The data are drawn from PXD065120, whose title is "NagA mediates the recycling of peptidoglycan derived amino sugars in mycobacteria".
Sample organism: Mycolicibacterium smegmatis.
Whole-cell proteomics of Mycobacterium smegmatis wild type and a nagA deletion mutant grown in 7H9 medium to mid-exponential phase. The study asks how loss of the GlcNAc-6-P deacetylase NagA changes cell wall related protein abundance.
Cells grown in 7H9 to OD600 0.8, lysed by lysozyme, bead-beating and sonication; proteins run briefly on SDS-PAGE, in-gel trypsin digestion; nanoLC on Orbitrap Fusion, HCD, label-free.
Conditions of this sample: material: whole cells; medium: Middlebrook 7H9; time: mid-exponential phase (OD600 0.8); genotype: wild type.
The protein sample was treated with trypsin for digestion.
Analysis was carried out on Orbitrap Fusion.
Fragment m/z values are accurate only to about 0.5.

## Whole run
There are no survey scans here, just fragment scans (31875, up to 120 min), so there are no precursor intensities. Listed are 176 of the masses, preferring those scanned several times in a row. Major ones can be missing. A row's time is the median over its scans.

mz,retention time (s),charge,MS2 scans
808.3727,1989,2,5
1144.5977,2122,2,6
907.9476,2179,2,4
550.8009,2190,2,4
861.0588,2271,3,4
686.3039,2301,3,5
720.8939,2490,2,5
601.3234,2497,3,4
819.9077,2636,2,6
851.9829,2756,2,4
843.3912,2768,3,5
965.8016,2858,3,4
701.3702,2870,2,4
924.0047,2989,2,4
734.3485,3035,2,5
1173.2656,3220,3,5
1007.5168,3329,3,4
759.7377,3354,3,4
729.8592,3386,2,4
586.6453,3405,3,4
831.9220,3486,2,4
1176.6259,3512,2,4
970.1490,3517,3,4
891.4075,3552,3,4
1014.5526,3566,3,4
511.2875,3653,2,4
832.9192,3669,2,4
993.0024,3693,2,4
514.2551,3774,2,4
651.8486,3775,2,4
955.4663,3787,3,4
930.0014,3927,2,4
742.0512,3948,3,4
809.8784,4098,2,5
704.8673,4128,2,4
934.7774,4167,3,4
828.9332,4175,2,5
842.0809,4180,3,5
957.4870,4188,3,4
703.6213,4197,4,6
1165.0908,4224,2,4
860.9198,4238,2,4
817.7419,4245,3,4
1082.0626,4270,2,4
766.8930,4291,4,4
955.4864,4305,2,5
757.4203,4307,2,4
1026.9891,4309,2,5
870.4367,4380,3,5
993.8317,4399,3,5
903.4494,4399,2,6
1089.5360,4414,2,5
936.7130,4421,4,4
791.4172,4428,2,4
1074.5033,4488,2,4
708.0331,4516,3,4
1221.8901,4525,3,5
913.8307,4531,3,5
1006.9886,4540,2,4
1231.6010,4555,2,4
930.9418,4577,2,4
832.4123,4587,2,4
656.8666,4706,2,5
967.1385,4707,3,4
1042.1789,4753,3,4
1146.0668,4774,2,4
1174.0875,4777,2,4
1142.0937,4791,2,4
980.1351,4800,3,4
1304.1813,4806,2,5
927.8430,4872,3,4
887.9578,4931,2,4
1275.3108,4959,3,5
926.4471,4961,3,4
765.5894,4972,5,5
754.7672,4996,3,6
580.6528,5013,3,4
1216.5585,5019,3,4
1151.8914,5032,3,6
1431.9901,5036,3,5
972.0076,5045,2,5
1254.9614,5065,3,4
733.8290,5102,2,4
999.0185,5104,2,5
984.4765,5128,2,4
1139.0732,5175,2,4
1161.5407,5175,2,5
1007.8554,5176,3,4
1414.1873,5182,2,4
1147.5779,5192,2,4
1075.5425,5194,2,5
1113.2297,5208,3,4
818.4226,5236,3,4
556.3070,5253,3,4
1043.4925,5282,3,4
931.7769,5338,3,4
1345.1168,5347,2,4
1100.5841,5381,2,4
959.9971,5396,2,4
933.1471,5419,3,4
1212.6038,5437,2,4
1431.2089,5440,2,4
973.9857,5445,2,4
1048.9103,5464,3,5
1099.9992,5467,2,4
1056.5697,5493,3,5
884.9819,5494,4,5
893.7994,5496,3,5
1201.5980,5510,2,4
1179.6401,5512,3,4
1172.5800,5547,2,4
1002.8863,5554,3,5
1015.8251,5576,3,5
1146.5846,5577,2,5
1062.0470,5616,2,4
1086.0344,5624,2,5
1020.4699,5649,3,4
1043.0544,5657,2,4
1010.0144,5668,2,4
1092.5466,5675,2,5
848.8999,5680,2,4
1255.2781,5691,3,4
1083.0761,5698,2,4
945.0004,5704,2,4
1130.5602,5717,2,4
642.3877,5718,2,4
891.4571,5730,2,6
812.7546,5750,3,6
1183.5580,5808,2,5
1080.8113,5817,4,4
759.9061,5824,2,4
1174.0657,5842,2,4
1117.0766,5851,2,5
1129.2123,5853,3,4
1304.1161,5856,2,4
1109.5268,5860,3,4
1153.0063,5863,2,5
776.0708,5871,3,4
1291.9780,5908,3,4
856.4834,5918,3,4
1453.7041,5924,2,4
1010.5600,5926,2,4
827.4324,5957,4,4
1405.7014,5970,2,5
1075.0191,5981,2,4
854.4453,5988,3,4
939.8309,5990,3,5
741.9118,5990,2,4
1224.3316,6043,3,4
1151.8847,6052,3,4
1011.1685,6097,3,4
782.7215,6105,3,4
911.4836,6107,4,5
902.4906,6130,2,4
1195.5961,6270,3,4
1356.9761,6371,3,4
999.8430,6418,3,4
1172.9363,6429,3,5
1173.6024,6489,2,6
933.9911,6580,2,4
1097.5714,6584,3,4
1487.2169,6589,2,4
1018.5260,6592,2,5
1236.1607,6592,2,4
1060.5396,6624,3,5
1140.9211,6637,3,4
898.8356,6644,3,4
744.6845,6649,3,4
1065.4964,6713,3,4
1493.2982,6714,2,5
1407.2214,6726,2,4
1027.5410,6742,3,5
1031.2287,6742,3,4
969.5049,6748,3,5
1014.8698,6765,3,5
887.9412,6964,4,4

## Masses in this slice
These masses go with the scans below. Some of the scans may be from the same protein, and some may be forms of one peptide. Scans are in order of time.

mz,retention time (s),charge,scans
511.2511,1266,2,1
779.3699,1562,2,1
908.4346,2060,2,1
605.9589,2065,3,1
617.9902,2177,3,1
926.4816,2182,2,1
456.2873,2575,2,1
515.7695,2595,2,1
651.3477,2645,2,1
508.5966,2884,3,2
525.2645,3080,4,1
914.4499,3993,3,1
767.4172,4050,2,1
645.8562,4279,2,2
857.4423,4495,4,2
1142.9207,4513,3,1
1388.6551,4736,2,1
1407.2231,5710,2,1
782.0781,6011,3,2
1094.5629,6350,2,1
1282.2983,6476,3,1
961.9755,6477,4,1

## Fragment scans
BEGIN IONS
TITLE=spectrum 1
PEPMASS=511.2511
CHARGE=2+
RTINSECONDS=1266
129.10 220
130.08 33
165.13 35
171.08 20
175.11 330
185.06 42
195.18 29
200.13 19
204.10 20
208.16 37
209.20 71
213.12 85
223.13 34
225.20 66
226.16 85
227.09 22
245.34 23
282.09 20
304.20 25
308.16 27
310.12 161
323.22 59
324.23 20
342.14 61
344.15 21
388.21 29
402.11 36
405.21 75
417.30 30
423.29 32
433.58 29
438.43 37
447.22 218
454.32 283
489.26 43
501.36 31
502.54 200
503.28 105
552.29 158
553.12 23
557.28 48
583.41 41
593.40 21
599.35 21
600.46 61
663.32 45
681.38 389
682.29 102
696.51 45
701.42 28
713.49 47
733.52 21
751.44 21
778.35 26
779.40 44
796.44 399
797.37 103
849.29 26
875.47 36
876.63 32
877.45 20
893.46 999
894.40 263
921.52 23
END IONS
First choice: KPDEFTER
Confidence in the match: 99%
Protein: Urocanate hydratase (hutU, A0QRN3)
Identified fragments: y7 893.46, y6 796.44, y5 681.38, y1 175.11, y7 13C 894.40, y7++ 447.22, parent-H2O++ 502.54, y4 552.29, y6 13C 797.37, y5 13C 682.29, b2 226.16, y3 405.21, b2-NH3 209.20, b3-H2O 323.22, y5-H2O 663.32, y6-NH3 779.40, b2-H2O 208.16, y7-H2O 875.47, y3-NH3 388.21, b6-NH3 701.42, y6-H2O 778.35, y2 304.20, y4 13C 553.12, b5-H2O 599.35

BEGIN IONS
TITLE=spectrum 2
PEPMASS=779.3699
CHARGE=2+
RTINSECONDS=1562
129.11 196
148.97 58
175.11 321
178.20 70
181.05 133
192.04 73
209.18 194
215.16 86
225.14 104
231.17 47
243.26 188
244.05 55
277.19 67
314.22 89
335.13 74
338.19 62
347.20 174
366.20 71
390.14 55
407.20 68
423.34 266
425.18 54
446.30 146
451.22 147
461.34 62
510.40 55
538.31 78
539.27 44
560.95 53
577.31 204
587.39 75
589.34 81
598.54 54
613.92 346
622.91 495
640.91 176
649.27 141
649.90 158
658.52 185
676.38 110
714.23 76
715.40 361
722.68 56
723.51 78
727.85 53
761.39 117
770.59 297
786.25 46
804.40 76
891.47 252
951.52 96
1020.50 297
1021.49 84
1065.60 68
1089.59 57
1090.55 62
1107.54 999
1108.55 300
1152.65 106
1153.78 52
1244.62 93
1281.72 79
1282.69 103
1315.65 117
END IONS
First choice: IEAHSENTVMVGDR
Confidence in the match: 99%
Protein: HAD-superfamily protein hydrolase, subfamily protein IIA (MSMEG_2451, A0QV53)
Identified fragments: y10 1107.54, y11++ 622.91, y11-H2O++ 613.92, y1 175.11, y10 13C 1108.55, y9 1020.50, parent-H2O++ 770.59, a4 423.34, y8 891.47, y5 577.31, b2 243.26, y12++ 658.52, y3 347.20, b4 451.22, y4 446.30, b6-H2O 649.27, y12 1315.65, y6 676.38, b2-H2O 225.14, y11 1244.62, b3 314.22, a2 215.16, y9 13C 1021.49, b5 538.31, y10-NH3 1090.55, y10-H2O 1089.59, a5 510.40

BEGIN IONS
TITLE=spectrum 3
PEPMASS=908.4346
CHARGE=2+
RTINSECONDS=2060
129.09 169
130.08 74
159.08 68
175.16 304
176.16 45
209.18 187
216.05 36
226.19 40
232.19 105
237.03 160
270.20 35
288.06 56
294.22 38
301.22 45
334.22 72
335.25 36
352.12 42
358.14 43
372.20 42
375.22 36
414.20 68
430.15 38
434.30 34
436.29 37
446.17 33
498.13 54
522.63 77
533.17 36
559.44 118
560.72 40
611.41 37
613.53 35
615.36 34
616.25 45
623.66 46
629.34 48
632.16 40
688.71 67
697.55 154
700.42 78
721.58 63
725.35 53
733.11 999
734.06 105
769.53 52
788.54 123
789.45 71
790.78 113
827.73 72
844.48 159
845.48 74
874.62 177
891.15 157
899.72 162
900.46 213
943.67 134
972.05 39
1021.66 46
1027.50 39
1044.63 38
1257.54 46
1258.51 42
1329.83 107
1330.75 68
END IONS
First choice: HVDAGYERAEEIAAER
Confidence in the match: 99%
Protein: Urocanate hydratase (hutU, A0QRN3)
Identified fragments: y13++ 733.11, y1 175.16, a2 209.18, parent-H2O++ 899.72, b2 237.03, y12++ 697.55, y5 559.44, y14++ 790.78, b3-H2O 334.22, b11 1257.54, y3-NH3 358.14, b11 13C 1258.51, b3 352.12, y9-NH3 1027.50, y9 1044.63, y3 375.22, a6 615.36, y4 446.17

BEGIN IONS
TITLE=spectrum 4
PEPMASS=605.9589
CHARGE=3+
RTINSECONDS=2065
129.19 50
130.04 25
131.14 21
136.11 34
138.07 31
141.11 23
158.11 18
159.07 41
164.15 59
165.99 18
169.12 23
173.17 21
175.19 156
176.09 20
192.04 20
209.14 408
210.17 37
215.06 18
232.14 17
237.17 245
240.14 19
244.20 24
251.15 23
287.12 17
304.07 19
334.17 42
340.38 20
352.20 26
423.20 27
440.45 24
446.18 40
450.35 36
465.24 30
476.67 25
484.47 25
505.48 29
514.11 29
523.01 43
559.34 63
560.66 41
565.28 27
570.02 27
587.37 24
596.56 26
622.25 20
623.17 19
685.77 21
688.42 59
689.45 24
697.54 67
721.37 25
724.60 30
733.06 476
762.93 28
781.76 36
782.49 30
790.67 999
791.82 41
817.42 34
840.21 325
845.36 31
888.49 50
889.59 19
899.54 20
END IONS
The same neutral mass as scan 3, at another charge and at about the same time. Shared peaks include scan 3's b2, b3, y1, y4, y5, y12++, y13++ and y14++.
First choice: HVDAGYERAEEIAAER
Confidence in the match: 99%
Protein: Urocanate hydratase (hutU, A0QRN3)
Identified fragments: y14++ 790.67, y13++ 733.06, a2 209.14, y15++ 840.21, b2 237.17, y1 175.19, y12++ 697.54, y5 559.34, y6 688.42, y8 888.49, y9++ 523.01, y4 446.18, y7 817.42, immonium Y 136.11, b4 423.20, b3 352.20, b13++ 721.37, y10++ 587.37, y6 13C 689.45, y8 13C 889.59

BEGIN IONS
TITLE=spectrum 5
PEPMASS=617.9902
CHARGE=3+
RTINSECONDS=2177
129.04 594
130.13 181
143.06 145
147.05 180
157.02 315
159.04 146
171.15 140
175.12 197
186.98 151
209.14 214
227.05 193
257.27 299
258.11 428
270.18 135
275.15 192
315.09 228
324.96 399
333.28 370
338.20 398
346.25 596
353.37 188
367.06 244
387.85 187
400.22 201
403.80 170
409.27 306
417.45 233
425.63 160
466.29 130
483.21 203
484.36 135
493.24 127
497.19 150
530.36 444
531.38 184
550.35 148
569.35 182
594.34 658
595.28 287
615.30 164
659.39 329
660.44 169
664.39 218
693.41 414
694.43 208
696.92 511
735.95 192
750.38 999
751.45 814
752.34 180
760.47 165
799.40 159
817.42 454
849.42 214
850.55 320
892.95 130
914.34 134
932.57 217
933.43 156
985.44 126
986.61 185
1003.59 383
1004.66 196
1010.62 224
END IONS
First choice: SIHAGQVGVADGTELAAQK
Confidence in the match: 99%
Protein: Urocanate hydratase (hutU, A0QRN3)
Identified fragments: b8 750.38, b6 594.34, y3 346.25, y1-H2O 129.04, y8 817.42, y5 530.36, b7 693.41, b3 338.20, y10 1003.59, y6 659.39, b4 409.27, b6 13C 595.28, y9 932.57, b9 849.42, y4++ 209.14, b7 13C 694.43, y4-NH3 400.22, y10 13C 1004.66, y2 275.15, y5 13C 531.38, y1 147.05, y6 13C 660.44, y7 760.47, y9 13C 933.43, b5 466.29

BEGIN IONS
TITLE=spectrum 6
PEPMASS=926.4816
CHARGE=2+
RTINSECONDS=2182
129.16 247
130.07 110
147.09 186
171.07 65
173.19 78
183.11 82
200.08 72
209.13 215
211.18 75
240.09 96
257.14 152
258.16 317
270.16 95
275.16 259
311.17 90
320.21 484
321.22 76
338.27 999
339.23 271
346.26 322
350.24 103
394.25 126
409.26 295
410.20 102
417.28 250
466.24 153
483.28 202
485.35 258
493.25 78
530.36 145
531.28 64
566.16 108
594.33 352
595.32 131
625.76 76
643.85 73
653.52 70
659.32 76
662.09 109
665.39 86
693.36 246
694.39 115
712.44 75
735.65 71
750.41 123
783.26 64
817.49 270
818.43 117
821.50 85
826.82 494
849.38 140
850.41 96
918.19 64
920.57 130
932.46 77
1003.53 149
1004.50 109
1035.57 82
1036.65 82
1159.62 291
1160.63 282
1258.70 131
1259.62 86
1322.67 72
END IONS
Same neutral mass as scan 5, at another charge and at about the same time. Shared peaks include scan 5's y1, y2, y3, y5, y6, y8, y9 and y10.
First choice: SIHAGQVGVADGTELAAQK
Confidence in the match: 99%
Protein: Urocanate hydratase (hutU, A0QRN3)
Identified fragments: b3 338.27, y17++ 826.82, b3-H2O 320.21, b6 594.33, y3 346.26, y2-NH3 258.16, b4 409.26, y12 1159.62, y8 817.49, y2 275.16, y4 417.28, y1-H2O 129.16, b7 693.36, y1 147.09, b5 466.24, y2-H2O 257.14, y10 1003.53, y5 530.36, b9 849.38, b6 13C 595.32, y13 1258.70, b10 920.57, b8 750.41, y8 13C 818.43, b7 13C 694.39, y10 13C 1004.50, b14++ 662.09, b4 13C 410.20, b9 13C 850.41, a7 665.39, y13 13C 1259.62, a9 821.50, b2-H2O 183.11, b11 1035.57, a2 173.19, y10-H2O++ 493.25, y9 932.46, y6 659.32, b14 1322.67, y5 13C 531.28

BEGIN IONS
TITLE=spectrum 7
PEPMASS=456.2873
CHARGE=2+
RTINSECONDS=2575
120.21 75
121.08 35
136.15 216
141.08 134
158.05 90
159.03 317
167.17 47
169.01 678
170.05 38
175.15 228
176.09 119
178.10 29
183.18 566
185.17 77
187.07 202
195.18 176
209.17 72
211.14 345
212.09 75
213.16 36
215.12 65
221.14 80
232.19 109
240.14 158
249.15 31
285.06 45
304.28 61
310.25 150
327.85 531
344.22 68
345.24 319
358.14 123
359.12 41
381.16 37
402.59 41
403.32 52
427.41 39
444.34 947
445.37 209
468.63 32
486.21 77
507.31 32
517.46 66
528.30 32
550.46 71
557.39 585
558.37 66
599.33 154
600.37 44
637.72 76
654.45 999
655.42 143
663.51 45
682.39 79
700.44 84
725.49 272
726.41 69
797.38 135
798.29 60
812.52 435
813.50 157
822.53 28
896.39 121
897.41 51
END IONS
First choice: VSAPIVIGR
Confidence in the match: 99%
Protein: Urocanate hydratase (hutU, A0QRN3)
Identified fragments: y6 654.45, y4 444.34, y5 557.39, y6++ 327.85, y8 812.52, y3 345.24, a2 159.03, y7 725.49, y1 175.15, y4 13C 445.37, b2 187.07, b3-H2O 240.14, y8 13C 813.50, y6 13C 655.42, y2 232.19, y1-NH3 158.05, y7 13C 726.41, y5 13C 558.37, y2-NH3 215.12

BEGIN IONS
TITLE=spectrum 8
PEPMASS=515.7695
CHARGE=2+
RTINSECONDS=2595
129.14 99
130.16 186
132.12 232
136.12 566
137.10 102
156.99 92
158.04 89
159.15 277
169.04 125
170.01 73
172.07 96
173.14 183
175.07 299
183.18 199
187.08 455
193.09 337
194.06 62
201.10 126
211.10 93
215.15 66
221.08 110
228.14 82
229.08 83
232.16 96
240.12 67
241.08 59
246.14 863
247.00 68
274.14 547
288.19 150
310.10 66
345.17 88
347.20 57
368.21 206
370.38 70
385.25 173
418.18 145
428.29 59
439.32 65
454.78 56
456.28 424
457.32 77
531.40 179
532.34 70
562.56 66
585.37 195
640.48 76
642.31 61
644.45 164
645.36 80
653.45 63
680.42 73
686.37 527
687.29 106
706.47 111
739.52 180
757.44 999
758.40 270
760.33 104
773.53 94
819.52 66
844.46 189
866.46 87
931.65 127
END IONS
First choice: SWATEAPLR
Confidence in the match: 99%
Protein: Urocanate hydratase (hutU, A0QRN3)
Identified fragments: y7 757.44, a2 246.14, b2 274.14, y6 686.37, y4 456.28, y1 175.07, immonium W 159.15, y7 13C 758.40, y3-NH3 368.21, y5 585.37, y3 385.25, y2 288.19, a4 418.18, y6 13C 687.29, b3 345.17, y4 13C 457.32, y4-NH3 439.32, b4-H2O 428.29

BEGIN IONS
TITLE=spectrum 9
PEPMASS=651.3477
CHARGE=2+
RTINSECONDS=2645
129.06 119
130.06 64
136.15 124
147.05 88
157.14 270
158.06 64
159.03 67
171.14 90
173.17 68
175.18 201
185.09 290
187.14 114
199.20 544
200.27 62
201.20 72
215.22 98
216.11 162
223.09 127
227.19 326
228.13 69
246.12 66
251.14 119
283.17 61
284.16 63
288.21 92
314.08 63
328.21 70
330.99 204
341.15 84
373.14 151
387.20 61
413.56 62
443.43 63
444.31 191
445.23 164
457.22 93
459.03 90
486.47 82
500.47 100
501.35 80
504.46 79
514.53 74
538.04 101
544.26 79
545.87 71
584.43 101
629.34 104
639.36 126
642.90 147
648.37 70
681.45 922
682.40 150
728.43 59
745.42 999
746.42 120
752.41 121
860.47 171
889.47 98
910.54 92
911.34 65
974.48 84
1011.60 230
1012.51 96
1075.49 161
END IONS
First choice: LLTNDPGM[Oxidation]GVIR
Confidence in the match: 99%
Protein: Urocanate hydratase (hutU, A0QRN3)
Identified fragments: y7 745.42, a2 199.20, b2 227.19, y1-H2O 157.14, y1 175.18, y4 444.31, y8 860.47, y10 1075.49, y7++ 373.14, y7 13C 746.42, y2 288.21, y9 974.48, b3 328.21, y6 648.37, y3 387.20, y7-NH3 728.43

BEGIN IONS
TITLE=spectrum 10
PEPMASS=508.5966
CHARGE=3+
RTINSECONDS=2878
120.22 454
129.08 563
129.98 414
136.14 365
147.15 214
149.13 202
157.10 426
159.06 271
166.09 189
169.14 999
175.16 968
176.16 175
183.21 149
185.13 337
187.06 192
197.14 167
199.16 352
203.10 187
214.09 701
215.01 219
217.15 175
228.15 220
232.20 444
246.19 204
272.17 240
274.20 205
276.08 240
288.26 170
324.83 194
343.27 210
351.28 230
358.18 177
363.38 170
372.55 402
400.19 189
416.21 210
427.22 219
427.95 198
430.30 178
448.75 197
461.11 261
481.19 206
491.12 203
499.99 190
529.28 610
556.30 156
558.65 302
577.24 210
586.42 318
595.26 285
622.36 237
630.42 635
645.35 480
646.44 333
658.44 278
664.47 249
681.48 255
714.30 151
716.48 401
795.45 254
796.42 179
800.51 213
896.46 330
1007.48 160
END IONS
First choice: PVGVFQTHEWAPR
Confidence in the match: 99%
Protein: Urocanate hydratase (hutU, A0QRN3)
Identified fragments: a2 169.14, y1 175.16, y4 529.28, immonium F 120.22, y1-H2O 157.10, y7 896.46, y9++ 586.42, y5 658.44, immonium W 159.06, y6 795.45, y11++ 664.47, y2 272.17, y3 343.27, y7++ 448.75, b2 197.14, y12++ 714.30

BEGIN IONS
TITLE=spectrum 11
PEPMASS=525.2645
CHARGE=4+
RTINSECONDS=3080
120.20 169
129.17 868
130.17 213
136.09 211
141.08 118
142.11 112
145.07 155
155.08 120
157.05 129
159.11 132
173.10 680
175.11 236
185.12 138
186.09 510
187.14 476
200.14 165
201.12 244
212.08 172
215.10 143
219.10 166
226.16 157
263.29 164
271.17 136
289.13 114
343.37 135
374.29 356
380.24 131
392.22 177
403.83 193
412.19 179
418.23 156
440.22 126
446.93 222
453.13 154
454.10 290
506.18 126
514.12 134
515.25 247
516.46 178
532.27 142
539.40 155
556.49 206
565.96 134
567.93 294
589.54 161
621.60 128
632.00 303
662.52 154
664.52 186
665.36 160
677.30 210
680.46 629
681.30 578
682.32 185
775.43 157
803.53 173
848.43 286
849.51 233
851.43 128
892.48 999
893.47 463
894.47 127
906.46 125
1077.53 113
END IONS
First choice: ATGREPYFVGKPNPMMFR
Confidence in the match: 99%
Protein: HAD-superfamily protein hydrolase, subfamily protein IIA (MSMEG_2451, A0QV53)
Identified fragments: y7 892.48, b2 173.10, y5 681.30, y7 13C 893.47, b5 515.25, y1 175.11, y7++ 446.93, immonium Y 136.09, y5 13C 682.32, b3-H2O 212.08, immonium F 120.20, b7 775.43, a2 145.07, y9++ 539.40, y3 453.13, y11++ 662.52, b2-H2O 155.08, y9 1077.53

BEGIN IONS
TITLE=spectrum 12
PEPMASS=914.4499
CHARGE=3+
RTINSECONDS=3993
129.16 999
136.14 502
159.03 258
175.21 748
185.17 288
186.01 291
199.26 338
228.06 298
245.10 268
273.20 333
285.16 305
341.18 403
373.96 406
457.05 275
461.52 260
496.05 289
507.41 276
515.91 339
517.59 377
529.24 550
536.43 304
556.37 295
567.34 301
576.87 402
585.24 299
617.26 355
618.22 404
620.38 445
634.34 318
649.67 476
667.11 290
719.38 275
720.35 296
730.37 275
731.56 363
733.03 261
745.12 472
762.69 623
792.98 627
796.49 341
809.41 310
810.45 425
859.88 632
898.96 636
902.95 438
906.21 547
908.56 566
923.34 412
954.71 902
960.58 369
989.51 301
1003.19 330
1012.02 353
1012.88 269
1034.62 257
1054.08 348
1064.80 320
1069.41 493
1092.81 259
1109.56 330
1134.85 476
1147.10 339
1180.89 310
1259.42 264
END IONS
First choice: EDETMLVQSGKPVGVFQTHEWAPR
Confidence in the match: 90%
Protein: Urocanate hydratase (hutU, A0QRN3)
Identified fragments: y1 175.21, y16++ 898.96, b16++ 859.88, y13++ 762.69, parent-H2O+++ 908.56, y4 529.24, b17++ 923.34, b3 373.96, y18++ 1012.02, b4-H2O 457.05, b6 719.38, b2 245.10, immonium W 159.03

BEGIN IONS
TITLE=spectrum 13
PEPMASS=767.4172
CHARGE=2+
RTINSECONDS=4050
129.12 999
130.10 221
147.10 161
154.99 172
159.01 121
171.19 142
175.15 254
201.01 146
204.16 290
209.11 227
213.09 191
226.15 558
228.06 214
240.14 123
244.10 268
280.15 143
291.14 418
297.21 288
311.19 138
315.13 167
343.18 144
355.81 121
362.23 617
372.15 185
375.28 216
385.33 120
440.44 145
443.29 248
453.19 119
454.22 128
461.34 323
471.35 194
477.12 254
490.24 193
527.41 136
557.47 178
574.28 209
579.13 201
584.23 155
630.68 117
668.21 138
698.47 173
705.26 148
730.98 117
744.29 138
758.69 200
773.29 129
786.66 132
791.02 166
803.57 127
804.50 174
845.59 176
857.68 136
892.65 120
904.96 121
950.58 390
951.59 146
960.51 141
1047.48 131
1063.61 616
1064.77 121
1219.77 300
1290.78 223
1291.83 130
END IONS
First choice: DKAGVLFNDLVASGK
Confidence in the match: 99%
Protein: Urocanate hydratase (hutU, A0QRN3)
Identified fragments: y1-H2O 129.12, y4 362.23, y10 1063.61, b2-H2O 226.15, y3 291.14, y9 950.58, y5 461.34, y12 1219.77, y2 204.16, b3-H2O 297.21, b2 244.10, a5 or y5-H2O 443.29, y13 1290.78, y6 574.28, parent-H2O++ 758.69, b5 471.35, b4 372.15, b8 845.59, b3 315.13, y1 147.10, b6 584.23, y9 13C 951.59, b9 960.51, y13 13C 1291.83, b5-NH3 454.22, y8 803.57, y10 13C 1064.77, b5-H2O 453.19

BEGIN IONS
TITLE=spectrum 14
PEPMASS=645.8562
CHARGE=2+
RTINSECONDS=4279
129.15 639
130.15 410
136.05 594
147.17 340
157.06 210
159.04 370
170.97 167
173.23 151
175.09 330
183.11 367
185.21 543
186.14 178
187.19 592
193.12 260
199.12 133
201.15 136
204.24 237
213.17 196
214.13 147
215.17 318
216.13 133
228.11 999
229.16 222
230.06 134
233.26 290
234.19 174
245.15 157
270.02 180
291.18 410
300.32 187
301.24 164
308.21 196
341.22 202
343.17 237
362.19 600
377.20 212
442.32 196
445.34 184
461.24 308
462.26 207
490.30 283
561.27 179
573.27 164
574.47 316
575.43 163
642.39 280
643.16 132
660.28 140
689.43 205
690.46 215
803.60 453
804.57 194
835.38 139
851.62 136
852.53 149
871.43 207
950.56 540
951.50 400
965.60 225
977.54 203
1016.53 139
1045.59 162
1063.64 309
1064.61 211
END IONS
Relative to scan 13, the neutral mass is about 243.12 Da lighter. Shared peaks include that scan's y2, y3, y4, y5, y6, y8, y9 and y10. Shifted by that mass: that scan's b4 to 129.15 (b2 here), b5 to 228.11 (b3 here), b6 to 341.22 (b4 here).
First choice: AGVLFNDLVASGK
Confidence in the match: 99%
Protein: Urocanate hydratase (hutU, A0QRN3)
Identified fragments: b3 228.11, b2 129.15, y4 362.19, y2-NH3 187.19, y9 950.56, y8 803.60, y3 291.18, y9 13C 951.50, y1 147.17, y6 574.47, y10 1063.64, y5 461.24, y2 204.24, y10 13C 1064.61, y7 689.43, b4 341.22, y8 13C 804.57, y10-H2O 1045.59

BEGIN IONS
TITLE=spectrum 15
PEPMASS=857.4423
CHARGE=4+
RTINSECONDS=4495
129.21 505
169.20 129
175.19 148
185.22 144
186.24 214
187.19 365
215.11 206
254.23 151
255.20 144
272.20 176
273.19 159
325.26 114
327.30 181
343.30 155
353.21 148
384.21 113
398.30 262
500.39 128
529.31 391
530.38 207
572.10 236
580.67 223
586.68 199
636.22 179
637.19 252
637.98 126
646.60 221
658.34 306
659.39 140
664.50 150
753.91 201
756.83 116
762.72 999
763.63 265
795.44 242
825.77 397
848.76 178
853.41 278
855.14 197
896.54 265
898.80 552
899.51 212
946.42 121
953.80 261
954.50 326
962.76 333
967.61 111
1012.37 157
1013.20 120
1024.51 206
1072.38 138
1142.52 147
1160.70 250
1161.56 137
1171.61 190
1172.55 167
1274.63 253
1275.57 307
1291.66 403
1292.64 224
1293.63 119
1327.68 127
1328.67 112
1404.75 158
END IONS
Compared with scan 12, the neutral mass is about 685.41 Da heavier. Recurring here: that scan's y1, y4, y13++, y16++ and y18++. Shifted by that mass: scan 12's b6 to 1404.75 (b12 here).
First choice: TLTTLREDETMLVQSGKPVGVFQTHEWAPR
Confidence in the match: 99%
Protein: Urocanate hydratase (hutU, A0QRN3)
Identified fragments: y13++ 762.72, y16++ 898.80, b11 1291.66, y4 529.31, a2 187.19, y17++ 962.76, y5 658.34, y7 896.54, y6++ 398.30, b11-NH3 1274.63, b10 1160.70, y6 795.44, b11 13C 1292.64, b11++ 646.60, b2 215.11, y8 1024.51, y15++ 855.14, y9 1171.61, y2 272.20, y9 13C 1172.55, b12 1404.75, y18++ 1012.37, y3 343.30, y2-H2O 254.23, y11++ 664.50, y1 175.19, b10-H2O 1142.52, y5 13C 659.39, b10 13C 1161.56, y11 1327.68, y3-H2O 325.26, y11 13C 1328.67

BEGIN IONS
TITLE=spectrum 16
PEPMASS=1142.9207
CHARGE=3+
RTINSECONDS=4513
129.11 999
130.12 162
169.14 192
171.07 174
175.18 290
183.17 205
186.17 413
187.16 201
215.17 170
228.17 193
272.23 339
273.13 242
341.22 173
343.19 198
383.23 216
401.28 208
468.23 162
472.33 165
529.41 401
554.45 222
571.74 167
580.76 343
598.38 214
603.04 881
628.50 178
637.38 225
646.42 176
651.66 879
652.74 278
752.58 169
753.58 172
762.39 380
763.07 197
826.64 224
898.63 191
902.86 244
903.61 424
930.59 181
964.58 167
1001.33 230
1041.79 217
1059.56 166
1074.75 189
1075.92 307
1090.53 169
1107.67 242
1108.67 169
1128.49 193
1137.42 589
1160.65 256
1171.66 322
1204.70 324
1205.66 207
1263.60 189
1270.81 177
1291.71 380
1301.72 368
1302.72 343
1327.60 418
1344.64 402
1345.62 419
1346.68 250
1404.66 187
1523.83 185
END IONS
Same neutral mass as scan 15, at another charge and at about the same time. Shared peaks include that scan's y1, y2, y3, y4, y9, y11, y13++ and y16++.
First choice: TLTTLREDETMLVQSGKPVGVFQTHEWAPR
Confidence in the match: 99%
Protein: Urocanate hydratase (hutU, A0QRN3)
Identified fragments: y11 1327.60, y4 529.41, y13++ 762.39, b11 1291.71, b10++ 580.76, y2 272.23, y9 1171.66, y1 175.18, b10 1160.65, b18++ 1001.33, y14++ 826.64, b19-H2O++ 1041.79, y3 343.19, b21++ 1128.49, y16++ 898.63, b12 1404.66, y13 1523.83, b8 930.59, y10 1270.81, b11++ 646.42, b2 215.17, b13++ 752.58, b9 1059.56

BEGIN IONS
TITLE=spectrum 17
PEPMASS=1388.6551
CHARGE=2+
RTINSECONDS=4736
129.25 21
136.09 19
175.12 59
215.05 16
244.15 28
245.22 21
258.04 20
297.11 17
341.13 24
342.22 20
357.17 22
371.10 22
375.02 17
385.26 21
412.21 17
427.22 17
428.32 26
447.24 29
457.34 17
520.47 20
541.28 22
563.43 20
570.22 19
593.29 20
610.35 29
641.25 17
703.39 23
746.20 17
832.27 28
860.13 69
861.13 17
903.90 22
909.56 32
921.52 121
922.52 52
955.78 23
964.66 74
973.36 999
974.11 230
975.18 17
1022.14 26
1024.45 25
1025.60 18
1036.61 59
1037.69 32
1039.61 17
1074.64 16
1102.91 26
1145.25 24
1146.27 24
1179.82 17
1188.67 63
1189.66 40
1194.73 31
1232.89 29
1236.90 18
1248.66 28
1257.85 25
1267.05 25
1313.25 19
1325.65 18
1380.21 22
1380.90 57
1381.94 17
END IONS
First choice: MLMNNLDPENAERPDDLVVYGGTGR
Confidence in the match: 90%
Protein: Urocanate hydratase (hutU, A0QRN3)
Identified fragments: y18++ 973.36, y9 921.52, y16++ 860.13, y10 1036.61, y1 175.12, y9 13C 922.52, y10 13C 1037.69, y5 447.24, y6 610.35, y12 1248.66, b7 832.27, immonium Y 136.09

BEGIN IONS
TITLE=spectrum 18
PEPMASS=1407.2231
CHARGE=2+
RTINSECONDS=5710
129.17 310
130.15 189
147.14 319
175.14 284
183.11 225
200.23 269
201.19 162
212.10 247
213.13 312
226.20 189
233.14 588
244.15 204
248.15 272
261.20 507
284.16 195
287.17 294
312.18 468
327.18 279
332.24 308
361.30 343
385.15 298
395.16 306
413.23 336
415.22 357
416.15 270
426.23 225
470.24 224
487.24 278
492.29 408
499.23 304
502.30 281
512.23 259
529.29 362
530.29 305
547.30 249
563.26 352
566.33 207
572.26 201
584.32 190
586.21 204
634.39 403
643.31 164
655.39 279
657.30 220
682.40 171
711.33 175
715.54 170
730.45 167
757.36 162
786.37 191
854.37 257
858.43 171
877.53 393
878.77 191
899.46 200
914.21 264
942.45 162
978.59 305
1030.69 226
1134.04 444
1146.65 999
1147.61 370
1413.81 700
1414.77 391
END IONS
First choice: FIATNPDVTGPSAEGPLPATGSVAAMITK
Confidence in the match: 99%
Protein: HAD-superfamily protein hydrolase, subfamily protein IIA (MSMEG_2451, A0QV53)
Identified fragments: y12 1146.65, y15 1413.81, a2 233.14, b2 261.20, y24++ 1134.04, y4 492.29, y6 634.39, y9 877.53, y15 13C 1414.77, y12 13C 1147.61, b5-H2O 529.29, b4-H2O 415.22, y5 563.26, y3 361.30, y1 147.14, y1-H2O 129.17, b3 332.24, y10 978.59, y2 248.15, b5 547.30, b2-NH3 244.15, y19++ 899.46, b8 858.43, y7-H2O 715.54, b9-NH3 942.45

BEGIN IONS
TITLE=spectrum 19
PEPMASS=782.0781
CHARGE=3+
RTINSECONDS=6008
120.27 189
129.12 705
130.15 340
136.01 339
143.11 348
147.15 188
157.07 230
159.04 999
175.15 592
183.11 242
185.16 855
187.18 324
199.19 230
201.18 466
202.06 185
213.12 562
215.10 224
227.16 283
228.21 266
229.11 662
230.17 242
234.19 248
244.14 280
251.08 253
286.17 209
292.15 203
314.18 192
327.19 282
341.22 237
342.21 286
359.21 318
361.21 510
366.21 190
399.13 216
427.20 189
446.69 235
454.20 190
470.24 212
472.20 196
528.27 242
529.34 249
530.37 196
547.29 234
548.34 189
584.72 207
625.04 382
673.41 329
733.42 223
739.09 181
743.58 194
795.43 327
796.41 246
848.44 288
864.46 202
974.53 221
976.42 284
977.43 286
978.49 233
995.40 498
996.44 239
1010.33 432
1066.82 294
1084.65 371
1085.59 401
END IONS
First choice: VLIANSNLVGDWATWPEFRR
Confidence in the match: 90%
Protein: Urocanate hydratase (hutU, A0QRN3)
Identified fragments: immonium W 159.04, a2 185.16, y1 175.15, b2 213.12, y17++ 1010.33, b19++ 1085.59, y9++ 625.04, y18++ 1066.82, y1-H2O 157.07, y16++ or y7-NH3 974.53, y2-NH3 314.18, immonium F 120.27

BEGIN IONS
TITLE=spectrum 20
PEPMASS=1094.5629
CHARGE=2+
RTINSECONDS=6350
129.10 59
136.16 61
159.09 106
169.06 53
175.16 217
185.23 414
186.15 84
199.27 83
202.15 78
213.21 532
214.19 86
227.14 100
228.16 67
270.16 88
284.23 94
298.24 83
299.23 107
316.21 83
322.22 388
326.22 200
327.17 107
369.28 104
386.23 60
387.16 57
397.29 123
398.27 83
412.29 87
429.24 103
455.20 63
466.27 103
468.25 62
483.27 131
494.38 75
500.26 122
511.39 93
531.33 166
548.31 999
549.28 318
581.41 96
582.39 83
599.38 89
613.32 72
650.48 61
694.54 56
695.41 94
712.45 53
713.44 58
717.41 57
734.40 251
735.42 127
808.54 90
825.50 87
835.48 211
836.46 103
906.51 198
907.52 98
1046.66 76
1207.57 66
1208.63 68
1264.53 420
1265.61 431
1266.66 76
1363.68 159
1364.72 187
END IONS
First choice: VLIANSNLVGDWATWPEFR
Confidence in the match: 99%
Protein: Urocanate hydratase (hutU, A0QRN3)
Identified fragments: y4 548.31, b2 213.21, b12-NH3 1265.61, y10 1264.53, a2 185.23, y2 322.22, y4 13C 549.28, y5 734.40, y1 175.16, y6 835.48, b3 326.22, y7 906.51, y4-NH3 531.33, y11 1363.68, a5 483.27, y5 13C 735.42, b4 397.29, immonium W 159.09, a4 369.28, y6 13C 836.46, b6-NH3 581.41, b7-NH3 695.41, b5 511.39, b8-NH3 808.54, b8 825.50, a3 298.24, b12-NH3 13C 1266.66, b5-NH3 494.38, y9 1207.57, y5-NH3 717.41, b7-H2O 694.54, b7 712.45

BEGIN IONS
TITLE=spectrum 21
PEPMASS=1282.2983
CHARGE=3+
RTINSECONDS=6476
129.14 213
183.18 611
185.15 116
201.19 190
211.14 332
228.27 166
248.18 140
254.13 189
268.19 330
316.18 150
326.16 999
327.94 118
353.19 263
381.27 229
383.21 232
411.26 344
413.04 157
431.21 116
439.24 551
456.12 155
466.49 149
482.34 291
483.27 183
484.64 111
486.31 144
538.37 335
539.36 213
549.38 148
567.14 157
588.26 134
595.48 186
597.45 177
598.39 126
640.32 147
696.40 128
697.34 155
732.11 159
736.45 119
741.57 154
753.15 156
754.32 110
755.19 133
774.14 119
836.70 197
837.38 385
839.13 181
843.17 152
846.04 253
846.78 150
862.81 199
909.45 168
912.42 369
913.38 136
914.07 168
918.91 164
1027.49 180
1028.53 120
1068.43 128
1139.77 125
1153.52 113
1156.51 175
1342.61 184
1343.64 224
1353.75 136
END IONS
First choice: GVPIDLVTDQTSAHDPLSYLPIGISVEDWEDYATK
Confidence in the match: 90%
Protein: Urocanate hydratase (hutU, A0QRN3)
Identified fragments: y7 912.42, y4 or b5 482.34, a2 or y1-H2O 129.14, b3 254.13, b6 595.48, y11 1342.61, y8 1027.49, y5 597.45, y9 1156.51, y2 248.18, y7 13C 913.38, y24++ 1353.75, b11 or y20-H2O++ 1139.77, y8 13C 1028.53

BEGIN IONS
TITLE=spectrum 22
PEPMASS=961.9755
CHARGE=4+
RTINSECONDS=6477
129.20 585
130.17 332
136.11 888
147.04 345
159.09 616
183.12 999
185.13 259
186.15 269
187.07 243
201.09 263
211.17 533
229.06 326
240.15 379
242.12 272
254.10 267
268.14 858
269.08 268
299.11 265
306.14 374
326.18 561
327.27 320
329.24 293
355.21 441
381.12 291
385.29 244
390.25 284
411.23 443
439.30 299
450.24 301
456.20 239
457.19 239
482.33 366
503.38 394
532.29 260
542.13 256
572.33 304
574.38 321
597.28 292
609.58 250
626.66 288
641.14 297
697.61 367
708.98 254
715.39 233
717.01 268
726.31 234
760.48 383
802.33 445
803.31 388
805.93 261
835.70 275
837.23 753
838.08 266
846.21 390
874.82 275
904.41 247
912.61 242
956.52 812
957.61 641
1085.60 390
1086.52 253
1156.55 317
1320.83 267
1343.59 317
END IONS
Same neutral mass as scan 21, in a different charge state and at about the same time. The peaks in common include scan 21's b3, y5, y7 and y9.
First choice: GVPIDLVTDQTSAHDPLSYLPIGISVEDWEDYATK
Confidence in the match: 60%
Protein: Urocanate hydratase (hutU, A0QRN3), if the peptide is right
Identified fragments: immonium Y 136.11, immonium W 159.09, a2 or y1-H2O 129.20, y4 or b5 482.33, y1 147.04, y9 1156.55, y5 597.28, b3 254.10, y5++ 299.11, y7 912.61, y6 726.31

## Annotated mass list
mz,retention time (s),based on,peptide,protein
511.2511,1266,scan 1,KPDEFTER,hutU
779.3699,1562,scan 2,IEAHSENTVMVGDR,"HAD-superfamily protein hydrolase, subfamily protein IIA (A0QV53)"
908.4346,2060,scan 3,HVDAGYERAEEIAAER,hutU
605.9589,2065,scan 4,HVDAGYERAEEIAAER,hutU
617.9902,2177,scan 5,SIHAGQVGVADGTELAAQK,hutU
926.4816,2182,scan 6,SIHAGQVGVADGTELAAQK,hutU
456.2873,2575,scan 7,VSAPIVIGR,hutU
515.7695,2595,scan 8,SWATEAPLR,hutU
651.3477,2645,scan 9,LLTNDPGM[Oxidation]GVIR,hutU
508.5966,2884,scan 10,PVGVFQTHEWAPR,hutU
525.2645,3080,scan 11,ATGREPYFVGKPNPMMFR,"HAD-superfamily protein hydrolase, subfamily protein IIA (A0QV53)"
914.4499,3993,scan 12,EDETMLVQSGKPVGVFQTHEWAPR,hutU
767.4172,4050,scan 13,DKAGVLFNDLVASGK,hutU
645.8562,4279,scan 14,AGVLFNDLVASGK,hutU
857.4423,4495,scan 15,TLTTLREDETMLVQSGKPVGVFQTHEWAPR,hutU
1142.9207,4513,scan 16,TLTTLREDETMLVQSGKPVGVFQTHEWAPR,hutU
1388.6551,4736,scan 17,MLMNNLDPENAERPDDLVVYGGTGR,hutU
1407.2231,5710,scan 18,FIATNPDVTGPSAEGPLPATGSVAAMITK,"HAD-superfamily protein hydrolase, subfamily protein IIA (A0QV53)"
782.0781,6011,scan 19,VLIANSNLVGDWATWPEFRR,hutU
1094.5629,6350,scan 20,VLIANSNLVGDWATWPEFR,hutU
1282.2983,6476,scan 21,GVPIDLVTDQTSAHDPLSYLPIGISVEDWEDYATK,hutU
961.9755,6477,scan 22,GVPIDLVTDQTSAHDPLSYLPIGISVEDWEDYATK (uncertain),"hutU, if the peptide is right"

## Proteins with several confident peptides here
- Scans 1, 3, 4, 5, 6, 7, 8, 9, 10, 12, 13, 14, 15, 16, 17, 19, 20 and 21: 15 peptides of Urocanate hydratase (hutU, A0QRN3). These scans cover residues 19-52, 66-115, 250-292, 413-436, 493-511 and 515-542 of its 552 residues. Scan 22 may belong here too.
- Scans 2, 11 and 18: 3 peptides of HAD-superfamily protein hydrolase, subfamily protein IIA (MSMEG_2451, A0QV53). These scans cover residues 144-190 and 196-209 of its 258 residues.